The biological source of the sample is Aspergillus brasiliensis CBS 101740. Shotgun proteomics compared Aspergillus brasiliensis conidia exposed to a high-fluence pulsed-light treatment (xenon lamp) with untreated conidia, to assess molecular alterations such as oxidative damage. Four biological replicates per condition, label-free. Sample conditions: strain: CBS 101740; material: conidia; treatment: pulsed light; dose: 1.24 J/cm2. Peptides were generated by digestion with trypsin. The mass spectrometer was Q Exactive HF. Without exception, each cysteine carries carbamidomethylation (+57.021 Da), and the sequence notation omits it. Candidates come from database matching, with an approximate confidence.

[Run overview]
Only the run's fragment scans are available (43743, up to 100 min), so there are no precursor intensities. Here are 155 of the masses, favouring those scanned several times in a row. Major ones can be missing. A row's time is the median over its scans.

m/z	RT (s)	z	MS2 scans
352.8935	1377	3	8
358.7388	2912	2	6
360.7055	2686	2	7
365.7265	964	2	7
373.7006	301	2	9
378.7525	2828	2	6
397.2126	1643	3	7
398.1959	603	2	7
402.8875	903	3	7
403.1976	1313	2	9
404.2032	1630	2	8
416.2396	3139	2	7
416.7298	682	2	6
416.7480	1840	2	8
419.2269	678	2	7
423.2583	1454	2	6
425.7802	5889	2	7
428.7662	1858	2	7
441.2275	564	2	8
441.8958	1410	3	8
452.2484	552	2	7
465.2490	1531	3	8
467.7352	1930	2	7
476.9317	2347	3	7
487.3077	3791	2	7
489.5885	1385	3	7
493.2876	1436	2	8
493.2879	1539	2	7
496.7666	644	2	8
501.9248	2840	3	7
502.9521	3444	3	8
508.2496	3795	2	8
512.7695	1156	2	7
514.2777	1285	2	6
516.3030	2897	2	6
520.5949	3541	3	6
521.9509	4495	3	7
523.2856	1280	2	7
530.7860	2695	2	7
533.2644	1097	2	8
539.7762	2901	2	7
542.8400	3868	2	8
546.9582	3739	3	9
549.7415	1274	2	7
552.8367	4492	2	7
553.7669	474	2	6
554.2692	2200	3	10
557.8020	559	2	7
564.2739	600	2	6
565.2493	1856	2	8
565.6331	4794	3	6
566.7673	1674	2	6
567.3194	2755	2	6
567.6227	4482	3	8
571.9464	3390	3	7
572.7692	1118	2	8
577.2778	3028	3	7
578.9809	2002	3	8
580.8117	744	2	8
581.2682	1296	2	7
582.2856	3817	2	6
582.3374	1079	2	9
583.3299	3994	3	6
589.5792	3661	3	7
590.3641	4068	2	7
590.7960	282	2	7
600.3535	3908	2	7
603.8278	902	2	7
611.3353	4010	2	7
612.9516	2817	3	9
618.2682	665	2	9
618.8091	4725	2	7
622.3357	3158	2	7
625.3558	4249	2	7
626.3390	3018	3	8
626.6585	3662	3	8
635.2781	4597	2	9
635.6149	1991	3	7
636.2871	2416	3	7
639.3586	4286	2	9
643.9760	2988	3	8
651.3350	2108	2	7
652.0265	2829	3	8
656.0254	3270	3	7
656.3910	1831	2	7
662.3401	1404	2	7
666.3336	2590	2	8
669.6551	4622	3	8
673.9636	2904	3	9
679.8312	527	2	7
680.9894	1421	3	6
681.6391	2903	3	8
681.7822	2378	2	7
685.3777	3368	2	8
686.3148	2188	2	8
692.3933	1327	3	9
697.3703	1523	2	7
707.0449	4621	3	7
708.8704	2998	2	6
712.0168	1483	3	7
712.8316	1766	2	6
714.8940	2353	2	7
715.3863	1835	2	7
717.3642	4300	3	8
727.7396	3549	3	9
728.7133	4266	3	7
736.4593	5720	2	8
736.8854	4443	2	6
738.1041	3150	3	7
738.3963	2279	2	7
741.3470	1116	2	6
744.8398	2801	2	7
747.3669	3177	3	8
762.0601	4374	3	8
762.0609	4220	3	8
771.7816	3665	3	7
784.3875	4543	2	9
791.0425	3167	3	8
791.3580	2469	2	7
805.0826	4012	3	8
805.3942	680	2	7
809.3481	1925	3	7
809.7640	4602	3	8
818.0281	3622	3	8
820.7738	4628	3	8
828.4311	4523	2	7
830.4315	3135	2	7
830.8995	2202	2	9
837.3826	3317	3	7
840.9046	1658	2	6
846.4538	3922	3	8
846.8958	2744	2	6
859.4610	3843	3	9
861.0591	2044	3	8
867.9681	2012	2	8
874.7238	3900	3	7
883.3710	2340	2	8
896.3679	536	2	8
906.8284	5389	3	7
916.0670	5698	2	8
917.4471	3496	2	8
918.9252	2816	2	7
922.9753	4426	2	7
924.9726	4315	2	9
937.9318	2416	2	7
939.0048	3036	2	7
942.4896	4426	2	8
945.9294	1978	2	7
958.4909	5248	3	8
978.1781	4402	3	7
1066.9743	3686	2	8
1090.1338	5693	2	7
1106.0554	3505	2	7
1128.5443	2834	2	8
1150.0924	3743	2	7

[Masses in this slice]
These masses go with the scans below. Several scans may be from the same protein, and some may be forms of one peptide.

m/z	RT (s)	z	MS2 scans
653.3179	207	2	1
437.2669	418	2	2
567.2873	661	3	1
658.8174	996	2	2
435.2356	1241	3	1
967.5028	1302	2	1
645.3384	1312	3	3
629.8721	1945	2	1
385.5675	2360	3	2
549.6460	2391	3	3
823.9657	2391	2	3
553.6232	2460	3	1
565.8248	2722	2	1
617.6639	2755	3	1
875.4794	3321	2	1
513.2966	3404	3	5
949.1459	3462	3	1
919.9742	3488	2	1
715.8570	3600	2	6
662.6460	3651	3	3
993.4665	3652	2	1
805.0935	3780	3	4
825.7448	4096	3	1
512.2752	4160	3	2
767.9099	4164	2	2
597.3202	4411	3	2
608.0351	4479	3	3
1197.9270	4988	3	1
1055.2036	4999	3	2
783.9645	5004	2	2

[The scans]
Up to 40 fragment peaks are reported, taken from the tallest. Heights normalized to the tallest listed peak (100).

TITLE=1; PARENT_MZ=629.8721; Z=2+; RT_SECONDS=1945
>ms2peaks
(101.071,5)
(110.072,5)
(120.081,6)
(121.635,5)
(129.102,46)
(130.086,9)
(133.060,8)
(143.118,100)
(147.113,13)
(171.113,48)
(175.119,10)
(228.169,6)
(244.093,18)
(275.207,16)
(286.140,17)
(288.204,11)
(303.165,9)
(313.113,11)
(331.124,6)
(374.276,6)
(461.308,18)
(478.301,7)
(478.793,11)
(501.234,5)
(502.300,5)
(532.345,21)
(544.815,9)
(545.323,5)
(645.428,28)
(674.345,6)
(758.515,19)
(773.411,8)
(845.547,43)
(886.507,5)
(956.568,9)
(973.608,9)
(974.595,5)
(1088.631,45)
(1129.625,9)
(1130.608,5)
Suggested sequence: AVDQSILASVKK (0.99)
From: 60S ribosomal protein L6 (ASPBRDRAFT_64478, A0A1L9UQ94)
Assignments: 101.071 imm. Q; 129.102 y1-H2O; 130.086 y1-NH3; 143.118 a2; 147.113 y1; 171.113 b2; 228.169 int(VK); 244.093 int(DQ); 275.207 y2; 286.140 b3; 313.113 int(DQS-H2O); 331.124 int(DQS); 374.276 y3; 461.308 y4; 478.301 y9-H2O++; 478.793 y9-NH3++; 501.234 b5; 532.345 y5; 544.815 y10++; 645.428 y6; 758.515 y7; 845.547 y8; 956.568 y9-NH3; 973.608 y9; 1088.631 y10
Probably mixed in: KSGVIVGDDVLR [z=2] - 175.119 y1; 288.204 y2; 502.300 y4; 674.345 y6; 773.411 y7; 1129.625 y11

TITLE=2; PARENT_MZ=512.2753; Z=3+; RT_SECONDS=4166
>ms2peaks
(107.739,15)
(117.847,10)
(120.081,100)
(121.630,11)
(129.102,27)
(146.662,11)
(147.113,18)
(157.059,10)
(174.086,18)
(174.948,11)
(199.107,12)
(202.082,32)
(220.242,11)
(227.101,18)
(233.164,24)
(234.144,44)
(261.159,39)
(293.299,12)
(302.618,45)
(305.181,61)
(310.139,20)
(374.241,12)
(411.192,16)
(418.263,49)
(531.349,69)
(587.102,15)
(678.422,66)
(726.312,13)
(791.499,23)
Suggested sequence: NSNPETTLFLIASK (0.99)
From: Glucose-6-phosphate isomerase (ASPBRDRAFT_43188, A0A1L9UJF7)
Assignments: 120.081 imm. F; 129.102 y1-H2O; 147.113 y1; 174.086 a2; 199.107 int(PE-CO); 202.082 b2; 227.101 int(PE); 233.164 int(LF-CO); 234.144 y2; 261.159 int(LF); 305.181 y3; 374.241 int(LFL); 418.263 y4; 531.349 y5; 678.422 y6; 726.312 b7-H2O; 791.499 y7

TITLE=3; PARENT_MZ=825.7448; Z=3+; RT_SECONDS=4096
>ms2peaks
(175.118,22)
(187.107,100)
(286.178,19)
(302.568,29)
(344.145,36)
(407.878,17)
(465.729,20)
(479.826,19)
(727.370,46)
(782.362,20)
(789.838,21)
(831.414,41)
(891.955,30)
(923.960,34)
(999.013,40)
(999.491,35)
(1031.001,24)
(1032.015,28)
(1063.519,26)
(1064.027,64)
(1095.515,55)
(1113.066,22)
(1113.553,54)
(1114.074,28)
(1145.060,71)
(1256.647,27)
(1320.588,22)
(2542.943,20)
Suggested sequence: SVVEDVNAVLEHM(+15.99)KEFTEQVR (0.90)
From: Glucose-6-phosphate isomerase (ASPBRDRAFT_43188, A0A1L9UJF7)
Assignments: 175.118 y1; 187.107 b2; 286.178 b3; 344.145 int(VED); 831.414 y13++; 891.955 y15-CH4SO++; 923.960 y15++; 1031.001 y17++; 1063.519 y18-CH4SO++; 1064.027 y18-CH4SO++ M+1; 1095.515 y18++; 1113.066 y19-CH4SO++; 1145.060 y19++

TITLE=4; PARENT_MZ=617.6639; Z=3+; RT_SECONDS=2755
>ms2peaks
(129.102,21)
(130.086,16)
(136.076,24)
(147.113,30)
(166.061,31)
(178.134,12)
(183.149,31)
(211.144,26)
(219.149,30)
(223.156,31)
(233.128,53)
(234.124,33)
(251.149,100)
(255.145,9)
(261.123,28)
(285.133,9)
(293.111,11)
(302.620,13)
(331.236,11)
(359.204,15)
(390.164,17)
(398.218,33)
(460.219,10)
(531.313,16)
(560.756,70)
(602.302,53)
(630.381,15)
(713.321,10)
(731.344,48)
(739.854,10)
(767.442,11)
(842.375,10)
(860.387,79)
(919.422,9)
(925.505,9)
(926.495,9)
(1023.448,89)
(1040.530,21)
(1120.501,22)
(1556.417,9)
Suggested sequence: LHFVSNIDGTHVAEALK (0.99)
From: Glucose-6-phosphate isomerase (ASPBRDRAFT_43188, A0A1L9UJF7)
Assignments: 129.102 y1-H2O; 130.086 y1-NH3; 147.113 y1; 223.156 a2; 251.149 b2; 331.236 y3; 398.218 b3; 531.313 y5; 602.302 b11-H2O++; 630.381 y6; 767.442 y7; 925.505 y9; 1040.530 y10
Probably mixed in: LPYEEGWSPR [z=2] - 211.144 b2; 359.204 y3; 731.344 y6; 860.387 y7; 1023.448 y8; 1120.501 y9

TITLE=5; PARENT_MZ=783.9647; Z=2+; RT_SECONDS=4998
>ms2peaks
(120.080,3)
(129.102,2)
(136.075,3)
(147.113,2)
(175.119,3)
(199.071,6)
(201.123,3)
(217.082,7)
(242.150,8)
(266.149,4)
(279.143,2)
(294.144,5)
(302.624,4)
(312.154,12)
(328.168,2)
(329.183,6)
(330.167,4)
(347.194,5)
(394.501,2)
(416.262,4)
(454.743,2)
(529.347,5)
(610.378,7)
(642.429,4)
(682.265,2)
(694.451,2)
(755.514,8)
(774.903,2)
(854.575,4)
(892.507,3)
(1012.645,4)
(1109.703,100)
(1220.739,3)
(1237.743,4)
Suggested sequence: ESLQPGTVLILLAGR (0.99)
From: 60S ribosomal protein L6 (ASPBRDRAFT_64478, A0A1L9UQ94)
Assignments: 175.119 y1; 199.071 b2-H2O; 201.123 int(SL); 217.082 b2; 242.150 int(LQ); 312.154 b3-H2O; 329.183 int(SLQ); 330.167 b3; 416.262 y4; 529.347 y5; 610.378 y12-H2O++; 642.429 y6; 755.514 y7; 854.575 y8; 1012.645 y10; 1109.703 y11; 1220.739 y12-NH3

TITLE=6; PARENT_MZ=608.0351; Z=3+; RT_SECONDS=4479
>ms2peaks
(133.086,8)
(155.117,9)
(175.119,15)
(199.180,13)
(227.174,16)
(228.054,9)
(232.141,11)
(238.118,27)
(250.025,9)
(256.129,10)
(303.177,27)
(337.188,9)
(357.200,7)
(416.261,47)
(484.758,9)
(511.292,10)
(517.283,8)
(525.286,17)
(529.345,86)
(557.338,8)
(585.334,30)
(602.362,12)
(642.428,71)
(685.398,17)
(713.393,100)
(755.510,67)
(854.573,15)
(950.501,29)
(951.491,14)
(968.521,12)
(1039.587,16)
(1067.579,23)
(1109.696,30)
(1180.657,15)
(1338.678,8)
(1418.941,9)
Relative to scan 5, this peptide measures about 255.17 Da heavier. The peaks in common include scan 5's y1, y4, y5, y6, y7, y8 and y11. Shifted by that mass: that scan's b3 to 585.334 (b5 here).
Suggested sequence: VRESLQPGTVLILLAGR (0.99)
From: 60S ribosomal protein L6 (ASPBRDRAFT_64478, A0A1L9UQ94)
Assignments: 175.119 y1; 199.180 int(LI-CO); 227.174 int(LI); 232.141 y2; 238.118 int(PGT-H2O); 256.129 int(PGT); 303.177 y3; 357.200 b6++; 416.261 y4; 484.758 b9++; 525.286 b10-H2O++; 529.345 y5; 557.338 a5; 585.334 b5; 602.362 prec-NH3+++; 642.428 y6; 685.398 a6; 713.393 b6; 755.510 y7; 854.573 y8; 950.501 b9-H2O; 951.491 b9-NH3; 968.521 b9; 1039.587 a10; 1067.579 b10; 1109.696 y11; 1180.657 b11

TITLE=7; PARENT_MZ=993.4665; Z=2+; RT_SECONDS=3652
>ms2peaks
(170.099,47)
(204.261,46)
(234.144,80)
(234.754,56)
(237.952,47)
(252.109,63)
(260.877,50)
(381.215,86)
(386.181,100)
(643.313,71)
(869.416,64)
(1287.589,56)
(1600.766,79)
Suggested sequence: TFHNTVDNSDVLFDFSK (0.90)
From: Glucose-6-phosphate isomerase (ASPBRDRAFT_43188, A0A1L9UJF7)
Assignments: 234.144 y2; 252.109 int(HN); 381.215 y3; 386.181 b3; 643.313 y5; 869.416 y15++; 1600.766 y14

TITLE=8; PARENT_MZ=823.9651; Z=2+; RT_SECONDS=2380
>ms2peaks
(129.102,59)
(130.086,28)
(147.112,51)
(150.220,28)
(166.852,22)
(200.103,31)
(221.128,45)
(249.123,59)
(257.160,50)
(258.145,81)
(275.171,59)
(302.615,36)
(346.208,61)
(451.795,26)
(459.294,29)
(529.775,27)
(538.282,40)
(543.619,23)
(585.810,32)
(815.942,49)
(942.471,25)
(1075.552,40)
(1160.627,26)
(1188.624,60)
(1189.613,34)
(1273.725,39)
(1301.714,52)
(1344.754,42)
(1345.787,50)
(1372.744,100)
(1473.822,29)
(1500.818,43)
Suggested sequence: TFLGNRPTTSILAQK (0.90)
From: Glucose-6-phosphate isomerase (ASPBRDRAFT_43188, A0A1L9UJF7)
Assignments: 129.102 y1-H2O; 130.086 y1-NH3; 147.112 y1; 200.103 int(AQ); 221.128 a2; 249.123 b2; 257.160 y2-H2O; 258.145 y2-NH3; 275.171 y2; 346.208 y3; 459.294 y4; 529.775 b10-NH3++; 538.282 b10++; 585.810 b11-H2O++; 1075.552 b10; 1188.624 b11; 1273.725 a12; 1301.714 b12; 1344.754 a13; 1372.744 b13; 1500.818 b14

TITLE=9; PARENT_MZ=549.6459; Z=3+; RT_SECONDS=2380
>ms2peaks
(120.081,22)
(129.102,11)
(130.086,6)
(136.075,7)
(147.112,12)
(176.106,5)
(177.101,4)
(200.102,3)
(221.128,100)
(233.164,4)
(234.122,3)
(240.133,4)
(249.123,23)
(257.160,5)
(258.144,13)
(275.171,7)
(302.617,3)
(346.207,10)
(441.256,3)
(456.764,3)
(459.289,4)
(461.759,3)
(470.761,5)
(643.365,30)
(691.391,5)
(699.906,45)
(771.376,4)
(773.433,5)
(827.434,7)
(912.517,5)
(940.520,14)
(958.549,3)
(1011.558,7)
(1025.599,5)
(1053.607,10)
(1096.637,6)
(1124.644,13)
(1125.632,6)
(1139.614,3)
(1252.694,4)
Same neutral mass as scan 8, in a different charge state and at about the same time. Recurring here: scan 8's b2, y1, y2, y3 and y4.
Suggested sequence: TFLGNRPTTSILAQK (0.99)
From: Glucose-6-phosphate isomerase (ASPBRDRAFT_43188, A0A1L9UJF7)
Assignments: 120.081 imm. F; 129.102 y1-H2O; 130.086 y1-NH3; 147.112 y1; 200.102 int(AQ); 221.128 a2; 249.123 b2; 257.160 y2-H2O; 258.144 y2-NH3; 275.171 y2; 346.207 y3; 441.256 int(LGNR); 459.289 y4; 643.365 y12++; 691.391 y13-NH3++; 699.906 y13++; 773.433 y14++; 958.549 y9; 1096.637 y10-H2O

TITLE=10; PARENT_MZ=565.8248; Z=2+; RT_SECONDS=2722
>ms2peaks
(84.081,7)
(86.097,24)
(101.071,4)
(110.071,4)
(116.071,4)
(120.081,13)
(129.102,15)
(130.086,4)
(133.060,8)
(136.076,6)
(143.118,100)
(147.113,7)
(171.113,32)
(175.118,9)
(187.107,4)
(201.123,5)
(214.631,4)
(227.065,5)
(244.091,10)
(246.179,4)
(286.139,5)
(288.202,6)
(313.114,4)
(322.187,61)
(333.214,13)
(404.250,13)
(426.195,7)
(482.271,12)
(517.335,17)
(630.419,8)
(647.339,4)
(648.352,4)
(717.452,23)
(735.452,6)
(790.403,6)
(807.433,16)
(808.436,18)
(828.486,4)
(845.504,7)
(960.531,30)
Against scan 1, this peptide measures about 128.09 Da lighter. Recurring here: scan 1's b2, b3 and y1. Shifted by that mass: scan 1's y3 to 246.179 (y2 here), y4 to 333.214 (y3 here), y5 to 404.250 (y4 here), y6 to 517.335 (y5 here), y7 to 630.419 (y6 here).
Suggested sequence: AVDQSILASVK (0.99)
From: 60S ribosomal protein L6 (ASPBRDRAFT_64478, A0A1L9UQ94)
Assignments: 84.081 imm. K-NH3; 86.097 imm. L/I; 101.071 imm. Q; 129.102 y1-H2O; 130.086 y1-NH3; 143.118 a2; 147.113 y1; 171.113 b2; 187.107 int(SV); 201.123 int(SI); 244.091 int(DQ); 246.179 y2; 286.139 b3; 333.214 y3; 404.250 y4; 517.335 y5; 630.419 y6; 717.452 y7; 828.486 y8-NH3; 845.504 y8; 960.531 y9

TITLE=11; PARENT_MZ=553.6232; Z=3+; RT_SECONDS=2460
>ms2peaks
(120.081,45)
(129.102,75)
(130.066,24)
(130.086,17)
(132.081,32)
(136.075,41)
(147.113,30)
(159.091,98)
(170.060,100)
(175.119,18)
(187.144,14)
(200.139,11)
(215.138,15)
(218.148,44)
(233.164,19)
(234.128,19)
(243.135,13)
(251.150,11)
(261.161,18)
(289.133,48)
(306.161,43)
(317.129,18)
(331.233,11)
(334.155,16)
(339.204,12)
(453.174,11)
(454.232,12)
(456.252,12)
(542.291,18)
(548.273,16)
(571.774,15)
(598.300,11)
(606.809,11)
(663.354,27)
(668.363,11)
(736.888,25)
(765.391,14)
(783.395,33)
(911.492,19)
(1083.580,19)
Suggested sequence: not identified

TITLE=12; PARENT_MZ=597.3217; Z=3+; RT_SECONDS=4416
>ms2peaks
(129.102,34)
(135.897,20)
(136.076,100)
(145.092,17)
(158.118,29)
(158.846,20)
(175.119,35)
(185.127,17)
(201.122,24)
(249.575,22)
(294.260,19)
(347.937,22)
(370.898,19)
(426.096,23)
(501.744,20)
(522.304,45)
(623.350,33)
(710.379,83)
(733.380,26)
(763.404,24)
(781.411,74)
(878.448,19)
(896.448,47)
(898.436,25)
Suggested sequence: KEAFLGSYLASTFSLR (0.90)
From: 60S ribosomal protein L6 (ASPBRDRAFT_64478, A0A1L9UQ94)
Assignments: 136.076 imm. Y; 175.119 y1; 185.127 int(LA); 201.122 int(SL); 522.304 y4; 623.350 y5; 710.379 y6; 733.380 b7; 763.404 y7-H2O; 781.411 y7; 878.448 b8-H2O; 896.448 b8

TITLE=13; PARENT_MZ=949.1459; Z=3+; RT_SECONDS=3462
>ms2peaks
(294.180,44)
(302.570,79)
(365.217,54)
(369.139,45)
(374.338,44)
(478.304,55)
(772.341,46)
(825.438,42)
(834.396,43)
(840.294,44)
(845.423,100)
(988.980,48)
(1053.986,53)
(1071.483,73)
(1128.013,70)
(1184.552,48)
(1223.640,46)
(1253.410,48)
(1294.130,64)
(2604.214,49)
Suggested sequence: KIQQELETADAGSDHDASTSGLLLAFK (0.90)
From: Glucose-6-phosphate isomerase (ASPBRDRAFT_43188, A0A1L9UJF7)
Assignments: 294.180 y2; 365.217 y3; 478.304 y4; 845.423 y17++; 988.980 y20++; 1071.483 b21++; 1128.013 b22++; 1184.552 b23++; 1294.130 y25-NH3++; 2604.214 y25

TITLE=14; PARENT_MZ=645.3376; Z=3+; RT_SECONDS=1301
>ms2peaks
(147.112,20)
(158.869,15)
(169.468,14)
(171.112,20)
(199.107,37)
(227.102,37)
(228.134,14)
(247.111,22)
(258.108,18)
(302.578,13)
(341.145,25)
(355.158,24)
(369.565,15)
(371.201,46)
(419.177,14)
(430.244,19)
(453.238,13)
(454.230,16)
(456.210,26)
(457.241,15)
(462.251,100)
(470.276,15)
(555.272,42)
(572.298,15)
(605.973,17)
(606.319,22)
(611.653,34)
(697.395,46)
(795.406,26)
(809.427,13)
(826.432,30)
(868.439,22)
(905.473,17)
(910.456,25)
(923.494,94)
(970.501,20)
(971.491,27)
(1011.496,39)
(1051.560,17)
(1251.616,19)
Suggested sequence: TPEQVKAEGAPENLVSHK (0.99)
From: Glucose-6-phosphate isomerase (ASPBRDRAFT_43188, A0A1L9UJF7)
Assignments: 147.112 y1; 171.112 a2; 199.107 b2; 227.102 int(PE); 228.134 int(QV); 258.108 int(EQ); 341.145 int(PEN); 355.158 int(PEQ); 371.201 y3; 453.238 y4-NH3; 454.230 int(PEQV); 456.210 b4; 462.251 y8++; 470.276 y4; 555.272 b5; 611.653 y17+++; 697.395 y6; 795.406 y15-NH3++; 809.427 y7-NH3; 826.432 y7; 868.439 y16++; 905.473 y8-H2O; 923.494 y8; 1011.496 b10; 1051.560 y10; 1251.616 y12

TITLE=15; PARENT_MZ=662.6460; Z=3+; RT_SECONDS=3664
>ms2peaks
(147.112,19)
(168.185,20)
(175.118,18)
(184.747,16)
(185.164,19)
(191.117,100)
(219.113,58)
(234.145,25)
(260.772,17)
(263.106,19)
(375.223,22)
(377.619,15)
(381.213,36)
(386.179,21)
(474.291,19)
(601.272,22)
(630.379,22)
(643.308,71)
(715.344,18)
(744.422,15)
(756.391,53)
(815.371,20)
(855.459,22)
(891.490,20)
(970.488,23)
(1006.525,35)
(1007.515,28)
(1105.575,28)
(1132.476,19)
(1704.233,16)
Same neutral mass as scan 7, at another charge and at about the same time. Shared peaks include scan 7's b3, y2, y3 and y5.
Suggested sequence: TFHNTVDNSDVLFDFSK (0.99)
From: Glucose-6-phosphate isomerase (ASPBRDRAFT_43188, A0A1L9UJF7)
Assignments: 147.112 y1; 234.145 y2; 381.213 y3; 386.179 b3; 601.272 b5; 643.308 y5; 756.391 y6; 815.371 b7; 855.459 y7; 970.488 y8

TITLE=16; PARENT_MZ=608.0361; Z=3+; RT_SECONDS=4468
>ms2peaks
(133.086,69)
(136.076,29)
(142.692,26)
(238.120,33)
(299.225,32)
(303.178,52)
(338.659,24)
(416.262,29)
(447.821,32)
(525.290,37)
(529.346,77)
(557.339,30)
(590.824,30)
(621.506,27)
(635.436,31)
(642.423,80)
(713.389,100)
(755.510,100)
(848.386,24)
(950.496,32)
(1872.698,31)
Same precursor as scan 6 and at about the same time. Shared peaks include that scan's b6, y3, y4, y5, y6 and y7.
Suggested sequence: VRESLQPGTVLILLAGR (0.90)
From: 60S ribosomal protein L6 (ASPBRDRAFT_64478, A0A1L9UQ94)
Assignments: 303.178 y3; 416.262 y4; 525.290 b10-H2O++; 529.346 y5; 642.423 y6; 713.389 b6; 755.510 y7; 950.496 b9-H2O

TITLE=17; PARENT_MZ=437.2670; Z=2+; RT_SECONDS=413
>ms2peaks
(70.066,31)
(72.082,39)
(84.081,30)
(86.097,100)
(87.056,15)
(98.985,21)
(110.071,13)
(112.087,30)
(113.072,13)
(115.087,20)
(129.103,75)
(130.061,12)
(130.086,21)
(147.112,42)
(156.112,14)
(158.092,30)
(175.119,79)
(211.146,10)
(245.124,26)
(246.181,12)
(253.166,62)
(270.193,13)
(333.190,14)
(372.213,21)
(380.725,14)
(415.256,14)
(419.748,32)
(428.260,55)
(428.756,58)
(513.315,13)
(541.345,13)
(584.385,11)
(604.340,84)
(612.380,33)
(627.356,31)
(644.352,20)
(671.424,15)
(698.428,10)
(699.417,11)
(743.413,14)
Suggested sequence: LRGTLASR (0.99)
From: Small ribosomal subunit protein uS2 (RPS0, A0A1L9UW38)
Assignments: 86.097 imm. L/I; 112.087 imm. R-NH3; 158.092 y1-NH3; 175.119 y1; 245.124 y2-NH3; 253.166 b2-NH3; 270.193 b2; 333.190 y3; 372.213 y7-NH3++; 380.725 y7++; 428.260 b4; 428.756 prec-NH3++; 541.345 b5; 584.385 a6; 604.340 y6; 612.380 b6; 671.424 a7; 699.417 b7; 743.413 y7-NH3

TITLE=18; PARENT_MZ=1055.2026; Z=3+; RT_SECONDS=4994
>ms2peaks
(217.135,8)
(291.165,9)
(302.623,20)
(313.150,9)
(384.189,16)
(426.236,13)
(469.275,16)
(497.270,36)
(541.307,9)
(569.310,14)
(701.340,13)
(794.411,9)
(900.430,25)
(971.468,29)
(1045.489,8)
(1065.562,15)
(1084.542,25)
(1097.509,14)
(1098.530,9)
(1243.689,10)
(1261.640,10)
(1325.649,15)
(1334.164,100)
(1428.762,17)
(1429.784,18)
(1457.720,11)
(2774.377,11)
Suggested sequence: APSQLPPIFNPTSQDIEMLLAAQCHLGSK (0.90)
From: Small ribosomal subunit protein uS2 (RPS0, A0A1L9UW38)
Assignments: 291.165 y3; 313.150 int(PSQ); 384.189 b4; 426.236 int(PSQL); 469.275 a5; 497.270 b5; 541.307 y5; 701.340 y6; 900.430 y8; 971.468 y9; 1065.562 b10; 1084.542 y10; 1098.530 y20-NH3++; 1325.649 y24-NH3++; 1334.164 y24++; 1457.720 y13

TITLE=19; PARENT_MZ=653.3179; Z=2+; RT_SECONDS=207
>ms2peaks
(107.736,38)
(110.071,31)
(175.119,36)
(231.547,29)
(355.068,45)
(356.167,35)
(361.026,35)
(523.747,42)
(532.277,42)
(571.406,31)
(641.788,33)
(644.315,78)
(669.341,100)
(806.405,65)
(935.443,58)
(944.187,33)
Suggested sequence: ELQEHHNSVGR (0.99)
From: Glucose-6-phosphate isomerase (ASPBRDRAFT_43188, A0A1L9UJF7)
Assignments: 110.071 imm. H; 175.119 y1; 523.747 y9-NH3++; 532.277 y5; 644.315 prec-H2O++; 669.341 y6; 806.405 y7; 935.443 y8

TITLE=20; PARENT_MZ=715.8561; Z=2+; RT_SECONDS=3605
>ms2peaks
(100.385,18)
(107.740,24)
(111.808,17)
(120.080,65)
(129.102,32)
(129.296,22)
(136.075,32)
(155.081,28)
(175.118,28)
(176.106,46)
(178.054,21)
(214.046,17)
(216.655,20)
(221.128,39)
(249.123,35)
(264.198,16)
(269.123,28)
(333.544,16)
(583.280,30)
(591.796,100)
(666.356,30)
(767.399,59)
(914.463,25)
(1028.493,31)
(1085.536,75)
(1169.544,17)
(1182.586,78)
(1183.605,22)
Suggested sequence: FTPGNFTNYITR (0.99)
From: Small ribosomal subunit protein uS2 (RPS0, A0A1L9UW38)
Assignments: 120.080 imm. F; 136.075 imm. Y; 155.081 int(PG); 175.118 y1; 221.128 a2; 249.123 b2; 269.123 int(PGN); 583.280 y10-NH3++; 591.796 y10++; 666.356 y5; 767.399 y6; 914.463 y7; 1085.536 y9; 1182.586 y10

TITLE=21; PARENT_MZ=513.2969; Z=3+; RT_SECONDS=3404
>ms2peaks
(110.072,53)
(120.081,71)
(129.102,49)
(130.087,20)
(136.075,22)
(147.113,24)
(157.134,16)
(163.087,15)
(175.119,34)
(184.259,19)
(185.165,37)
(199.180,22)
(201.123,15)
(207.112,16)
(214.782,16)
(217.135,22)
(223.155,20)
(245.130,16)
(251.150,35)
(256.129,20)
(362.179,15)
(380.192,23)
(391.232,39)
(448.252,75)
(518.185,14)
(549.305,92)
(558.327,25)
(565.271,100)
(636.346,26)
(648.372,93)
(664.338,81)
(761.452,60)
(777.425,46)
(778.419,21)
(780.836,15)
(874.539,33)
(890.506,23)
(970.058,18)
Suggested sequence: HLEQGVLLVTGPFK (0.99)
From: 60S ribosomal protein L6 (ASPBRDRAFT_64478, A0A1L9UQ94)
Assignments: 110.072 imm. H; 120.081 imm. F; 129.102 y1-H2O; 130.087 y1-NH3; 147.113 y1; 201.123 int(VT); 217.135 int(PF-CO); 223.155 a2; 245.130 int(PF); 251.150 b2; 256.129 int(TGP); 362.179 b3-H2O; 380.192 b3; 391.232 y3; 448.252 y4; 549.305 y5; 565.271 b5; 636.346 a6; 648.372 y6; 664.338 b6; 761.452 y7; 777.425 b7; 874.539 y8; 890.506 b8

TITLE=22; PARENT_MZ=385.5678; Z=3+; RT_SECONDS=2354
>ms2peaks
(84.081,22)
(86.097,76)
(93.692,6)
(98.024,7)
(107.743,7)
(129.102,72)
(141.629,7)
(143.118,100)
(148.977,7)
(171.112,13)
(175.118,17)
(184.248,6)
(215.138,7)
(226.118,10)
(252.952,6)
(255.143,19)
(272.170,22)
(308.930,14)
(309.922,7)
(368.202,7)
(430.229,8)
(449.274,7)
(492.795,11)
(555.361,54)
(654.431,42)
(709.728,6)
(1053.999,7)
Suggested sequence: GLSDKVGLLPR (0.99)
From: Alpha-mannosidase (ASPBRDRAFT_115517, A0A1L9UVH3)
Assignments: 84.081 imm. K-NH3; 86.097 imm. L/I; 143.118 a2; 171.112 b2; 175.118 y1; 255.143 y2-NH3; 272.170 y2; 430.229 int(SDKV); 449.274 y8++; 492.795 y9++; 555.361 y5; 654.431 y6

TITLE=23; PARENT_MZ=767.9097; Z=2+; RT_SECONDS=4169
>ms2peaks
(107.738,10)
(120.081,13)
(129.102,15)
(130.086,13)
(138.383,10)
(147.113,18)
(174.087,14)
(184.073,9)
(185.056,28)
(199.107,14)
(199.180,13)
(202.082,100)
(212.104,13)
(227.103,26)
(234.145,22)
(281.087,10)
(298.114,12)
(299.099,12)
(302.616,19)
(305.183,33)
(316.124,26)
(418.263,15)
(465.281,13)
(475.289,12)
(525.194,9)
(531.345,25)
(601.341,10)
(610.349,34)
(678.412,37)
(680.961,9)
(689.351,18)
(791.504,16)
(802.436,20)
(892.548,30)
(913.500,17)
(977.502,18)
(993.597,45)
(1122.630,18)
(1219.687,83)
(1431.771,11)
The same neutral mass as scan 2, at another charge and at about the same time. The peaks in common include that scan's b2, y1, y2, y3, y4, y5, y6 and y7.
Suggested sequence: NSNPETTLFLIASK (0.99)
From: Glucose-6-phosphate isomerase (ASPBRDRAFT_43188, A0A1L9UJF7)
Assignments: 120.081 imm. F; 129.102 y1-H2O; 130.086 y1-NH3; 147.113 y1; 174.087 a2; 184.073 b2-H2O; 185.056 b2-NH3; 199.107 int(PE-CO); 202.082 b2; 212.104 int(NP); 227.103 int(PE); 234.145 y2; 298.114 b3-H2O; 299.099 b3-NH3; 305.183 y3; 316.124 b3; 418.263 y4; 475.289 int(TLFL); 525.194 b5-NH3; 531.345 y5; 601.341 y11-H2O++; 610.349 y11++; 678.412 y6; 689.351 int(PETTLF); 791.504 y7; 892.548 y8; 993.597 y9; 1122.630 y10; 1219.687 y11

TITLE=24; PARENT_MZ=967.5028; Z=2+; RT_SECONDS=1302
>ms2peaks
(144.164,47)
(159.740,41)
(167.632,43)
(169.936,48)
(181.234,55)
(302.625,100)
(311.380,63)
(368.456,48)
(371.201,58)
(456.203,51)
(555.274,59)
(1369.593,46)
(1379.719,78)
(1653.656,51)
Same neutral mass as scan 14, at another charge and at about the same time. The peaks in common include that scan's b4, b5 and y3.
Suggested sequence: TPEQVKAEGAPENLVSHK (0.60)
From: Glucose-6-phosphate isomerase (ASPBRDRAFT_43188, A0A1L9UJF7), if the peptide is right
Assignments: 371.201 y3; 456.203 b4; 555.274 b5; 1379.719 y13

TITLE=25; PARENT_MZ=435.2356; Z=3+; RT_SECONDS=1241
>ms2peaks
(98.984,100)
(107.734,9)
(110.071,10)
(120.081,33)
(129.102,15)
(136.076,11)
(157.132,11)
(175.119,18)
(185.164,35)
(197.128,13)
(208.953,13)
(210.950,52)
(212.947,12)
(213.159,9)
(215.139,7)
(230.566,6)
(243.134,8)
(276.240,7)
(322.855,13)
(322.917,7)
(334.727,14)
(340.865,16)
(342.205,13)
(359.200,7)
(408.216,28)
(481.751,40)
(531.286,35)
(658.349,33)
Suggested sequence: ELVFYHRPSR (0.99)
From: Non-structural maintenance of chromosomes element 4 (ASPBRDRAFT_74502, A0A1L9ULG7)
Assignments: 110.071 imm. H; 120.081 imm. F; 136.076 imm. Y; 175.119 y1; 215.139 a2; 243.134 b2; 342.205 b3; 359.200 y3; 408.216 y6++; 481.751 y7++; 531.286 y8++

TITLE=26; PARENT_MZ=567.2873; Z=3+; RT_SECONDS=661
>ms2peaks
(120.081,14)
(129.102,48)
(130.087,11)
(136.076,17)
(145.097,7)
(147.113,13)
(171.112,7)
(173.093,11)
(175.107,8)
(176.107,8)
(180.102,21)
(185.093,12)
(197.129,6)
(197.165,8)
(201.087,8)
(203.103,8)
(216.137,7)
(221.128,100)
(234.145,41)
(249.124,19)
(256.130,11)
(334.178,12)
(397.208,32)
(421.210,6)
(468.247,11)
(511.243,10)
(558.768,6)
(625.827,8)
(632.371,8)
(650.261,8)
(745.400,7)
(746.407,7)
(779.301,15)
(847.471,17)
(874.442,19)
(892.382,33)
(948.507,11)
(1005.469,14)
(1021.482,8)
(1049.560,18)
Suggested sequence: TFTTAETTTNANTAKK (0.90)
From: Glucose-6-phosphate isomerase (ASPBRDRAFT_43188, A0A1L9UJF7)
Assignments: 120.081 imm. F; 129.102 y1-H2O; 130.087 y1-NH3; 147.113 y1; 221.128 a2; 249.124 b2; 421.210 int(FTTA); 632.371 y6; 746.407 y7; 847.471 y8; 948.507 y9; 1049.560 y10
Probably mixed in: KLLEGEECR [z=2] - 650.261 y5; 779.301 y6; 892.382 y7; 1005.469 y8

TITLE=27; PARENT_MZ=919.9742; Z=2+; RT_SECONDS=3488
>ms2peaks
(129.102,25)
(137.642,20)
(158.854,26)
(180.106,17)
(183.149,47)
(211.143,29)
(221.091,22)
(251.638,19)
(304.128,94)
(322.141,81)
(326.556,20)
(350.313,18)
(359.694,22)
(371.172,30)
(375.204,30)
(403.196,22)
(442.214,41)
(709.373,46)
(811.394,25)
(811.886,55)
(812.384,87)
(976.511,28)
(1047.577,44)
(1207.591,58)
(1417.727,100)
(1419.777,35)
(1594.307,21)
Suggested sequence: no reliable match

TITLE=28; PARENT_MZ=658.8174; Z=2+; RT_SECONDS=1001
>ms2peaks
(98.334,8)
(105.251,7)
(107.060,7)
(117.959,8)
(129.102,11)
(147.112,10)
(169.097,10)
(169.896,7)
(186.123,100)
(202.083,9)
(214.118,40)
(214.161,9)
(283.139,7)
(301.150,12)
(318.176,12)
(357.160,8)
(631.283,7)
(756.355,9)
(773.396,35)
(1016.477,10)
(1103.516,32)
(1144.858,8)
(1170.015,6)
Suggested sequence: NVSNEPMQVNGK (0.90)
From: Glucose-6-phosphate isomerase (ASPBRDRAFT_43188, A0A1L9UJF7)
Assignments: 129.102 y1-H2O; 147.112 y1; 186.123 a2; 202.083 int(SN); 214.118 b2; 283.139 b3-H2O; 301.150 b3; 318.176 y3; 357.160 int(PMQ); 773.396 y7; 1016.477 y9; 1103.516 y10

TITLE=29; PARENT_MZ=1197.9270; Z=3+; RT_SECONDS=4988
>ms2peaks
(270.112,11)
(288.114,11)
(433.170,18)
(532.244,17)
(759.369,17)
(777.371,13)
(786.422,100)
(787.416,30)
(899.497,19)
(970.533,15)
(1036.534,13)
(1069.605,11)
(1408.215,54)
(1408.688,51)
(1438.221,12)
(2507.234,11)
Suggested sequence: EASYVNIPVIALCDTDSPTDFVDVAIPTNNKGR (0.60)
From: Small ribosomal subunit protein uS2 (RPS0, A0A1L9UW38), if the peptide is right
Assignments: 270.112 b3-H2O; 288.114 b3; 433.170 b4-H2O; 532.244 b5-H2O; 759.369 b7-H2O; 777.371 b7; 786.422 y7; 899.497 y8; 970.533 y9; 1069.605 y10

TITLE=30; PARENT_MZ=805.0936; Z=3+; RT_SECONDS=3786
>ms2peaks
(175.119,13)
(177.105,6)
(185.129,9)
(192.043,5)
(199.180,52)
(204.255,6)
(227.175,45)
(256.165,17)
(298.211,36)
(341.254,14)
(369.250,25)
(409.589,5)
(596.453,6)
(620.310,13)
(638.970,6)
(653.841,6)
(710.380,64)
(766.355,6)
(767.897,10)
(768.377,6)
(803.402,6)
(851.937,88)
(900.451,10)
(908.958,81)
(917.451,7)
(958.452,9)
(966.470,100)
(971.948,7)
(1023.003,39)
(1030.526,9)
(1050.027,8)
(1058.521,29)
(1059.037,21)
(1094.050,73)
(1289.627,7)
Suggested sequence: IIAAIDNPADICVISARPYGQR (0.99)
From: Small ribosomal subunit protein uS2 (RPS0, A0A1L9UW38)
Assignments: 175.119 y1; 185.129 int(IA); 199.180 a2; 227.175 b2; 256.165 int(IAA); 298.211 b3; 341.254 a4; 369.250 b4; 620.310 y5; 653.841 y11++; 710.380 y12++; 767.897 y13++; 803.402 y14++; 851.937 y15++; 900.451 y16-NH3++; 908.958 y16++; 917.451 y8-NH3; 966.470 y17++; 1023.003 y18++; 1030.526 y9-NH3; 1050.027 y19-NH3++; 1058.521 y19++; 1094.050 y20++; 1289.627 y11-NH3

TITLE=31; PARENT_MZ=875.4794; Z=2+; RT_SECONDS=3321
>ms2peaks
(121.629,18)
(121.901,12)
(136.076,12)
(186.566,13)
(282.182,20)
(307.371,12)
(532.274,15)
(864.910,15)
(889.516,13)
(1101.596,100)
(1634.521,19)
Suggested sequence: LSVYSVPDLQRPTFK (0.60)
From: Alpha-mannosidase (ASPBRDRAFT_115517, A0A1L9UVH3), if the peptide is right
Assignments: 136.076 imm. Y; 282.182 b3-H2O; 532.274 b5-H2O; 889.516 y7; 1101.596 y9

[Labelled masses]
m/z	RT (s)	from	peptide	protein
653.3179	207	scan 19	ELQEHHNSVGR	Glucose-6-phosphate isomerase (A0A1L9UJF7)
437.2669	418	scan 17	LRGTLASR	RPS0
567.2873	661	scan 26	TFTTAETTTNANTAKK	Glucose-6-phosphate isomerase (A0A1L9UJF7)
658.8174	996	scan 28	NVSNEPMQVNGK	Glucose-6-phosphate isomerase (A0A1L9UJF7)
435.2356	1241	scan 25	ELVFYHRPSR	Non-structural maintenance of chromosomes element 4 (A0A1L9ULG7)
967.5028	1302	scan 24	TPEQVKAEGAPENLVSHK (uncertain)	Glucose-6-phosphate isomerase (A0A1L9UJF7), if the peptide is right
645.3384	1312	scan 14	TPEQVKAEGAPENLVSHK	Glucose-6-phosphate isomerase (A0A1L9UJF7)
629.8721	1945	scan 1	AVDQSILASVKK	60S ribosomal protein L6 (A0A1L9UQ94)
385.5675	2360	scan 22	GLSDKVGLLPR	Alpha-mannosidase (A0A1L9UVH3)
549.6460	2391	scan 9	TFLGNRPTTSILAQK	Glucose-6-phosphate isomerase (A0A1L9UJF7)
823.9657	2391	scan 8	TFLGNRPTTSILAQK	Glucose-6-phosphate isomerase (A0A1L9UJF7)
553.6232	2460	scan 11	no label	-
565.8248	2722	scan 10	AVDQSILASVK	60S ribosomal protein L6 (A0A1L9UQ94)
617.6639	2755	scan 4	LHFVSNIDGTHVAEALK	Glucose-6-phosphate isomerase (A0A1L9UJF7)
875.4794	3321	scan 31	LSVYSVPDLQRPTFK (uncertain)	Alpha-mannosidase (A0A1L9UVH3), if the peptide is right
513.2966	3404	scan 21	HLEQGVLLVTGPFK	60S ribosomal protein L6 (A0A1L9UQ94)
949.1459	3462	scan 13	KIQQELETADAGSDHDASTSGLLLAFK	Glucose-6-phosphate isomerase (A0A1L9UJF7)
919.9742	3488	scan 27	no label	-
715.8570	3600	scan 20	FTPGNFTNYITR	RPS0
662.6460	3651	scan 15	TFHNTVDNSDVLFDFSK	Glucose-6-phosphate isomerase (A0A1L9UJF7)
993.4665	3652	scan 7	TFHNTVDNSDVLFDFSK	Glucose-6-phosphate isomerase (A0A1L9UJF7)
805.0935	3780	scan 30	IIAAIDNPADICVISARPYGQR	RPS0
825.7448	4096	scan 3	SVVEDVNAVLEHM(+15.99)KEFTEQVR	Glucose-6-phosphate isomerase (A0A1L9UJF7)
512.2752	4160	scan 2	NSNPETTLFLIASK	Glucose-6-phosphate isomerase (A0A1L9UJF7)
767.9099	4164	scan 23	NSNPETTLFLIASK	Glucose-6-phosphate isomerase (A0A1L9UJF7)
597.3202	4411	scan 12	KEAFLGSYLASTFSLR	60S ribosomal protein L6 (A0A1L9UQ94)
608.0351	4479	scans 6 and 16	VRESLQPGTVLILLAGR	60S ribosomal protein L6 (A0A1L9UQ94)
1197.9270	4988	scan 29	EASYVNIPVIALCDTDSPTDFVDVAIPTNNKGR (uncertain)	RPS0, if the peptide is right
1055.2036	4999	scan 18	APSQLPPIFNPTSQDIEMLLAAQCHLGSK	RPS0
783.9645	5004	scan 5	ESLQPGTVLILLAGR	60S ribosomal protein L6 (A0A1L9UQ94)

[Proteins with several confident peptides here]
- Scans 1, 5, 6, 10, 12, 16 and 21: 6 peptides of 60S ribosomal protein L6 (ASPBRDRAFT_64478, A0A1L9UQ94). These scans cover residues 50-66, 77-90 and 166-192 of its 202 residues.
- Scans 2, 3, 4, 7, 8, 9, 13, 14, 15, 19, 23, 26 and 28: 10 peptides of Glucose-6-phosphate isomerase (ASPBRDRAFT_43188, A0A1L9UJF7). These scans cover residues 15-25, 46-62, 110-142, 186-232, 446-478 and 521-547 of its 553 residues. Scan 24 may belong here too.
- Scans 17, 18, 20 and 30: 4 peptides of Small ribosomal subunit protein uS2 (RPS0, A0A1L9UW38). These scans cover residues 2-30, 66-87, 105-116 and 187-194 of its 298 residues. Scan 29 may belong here too.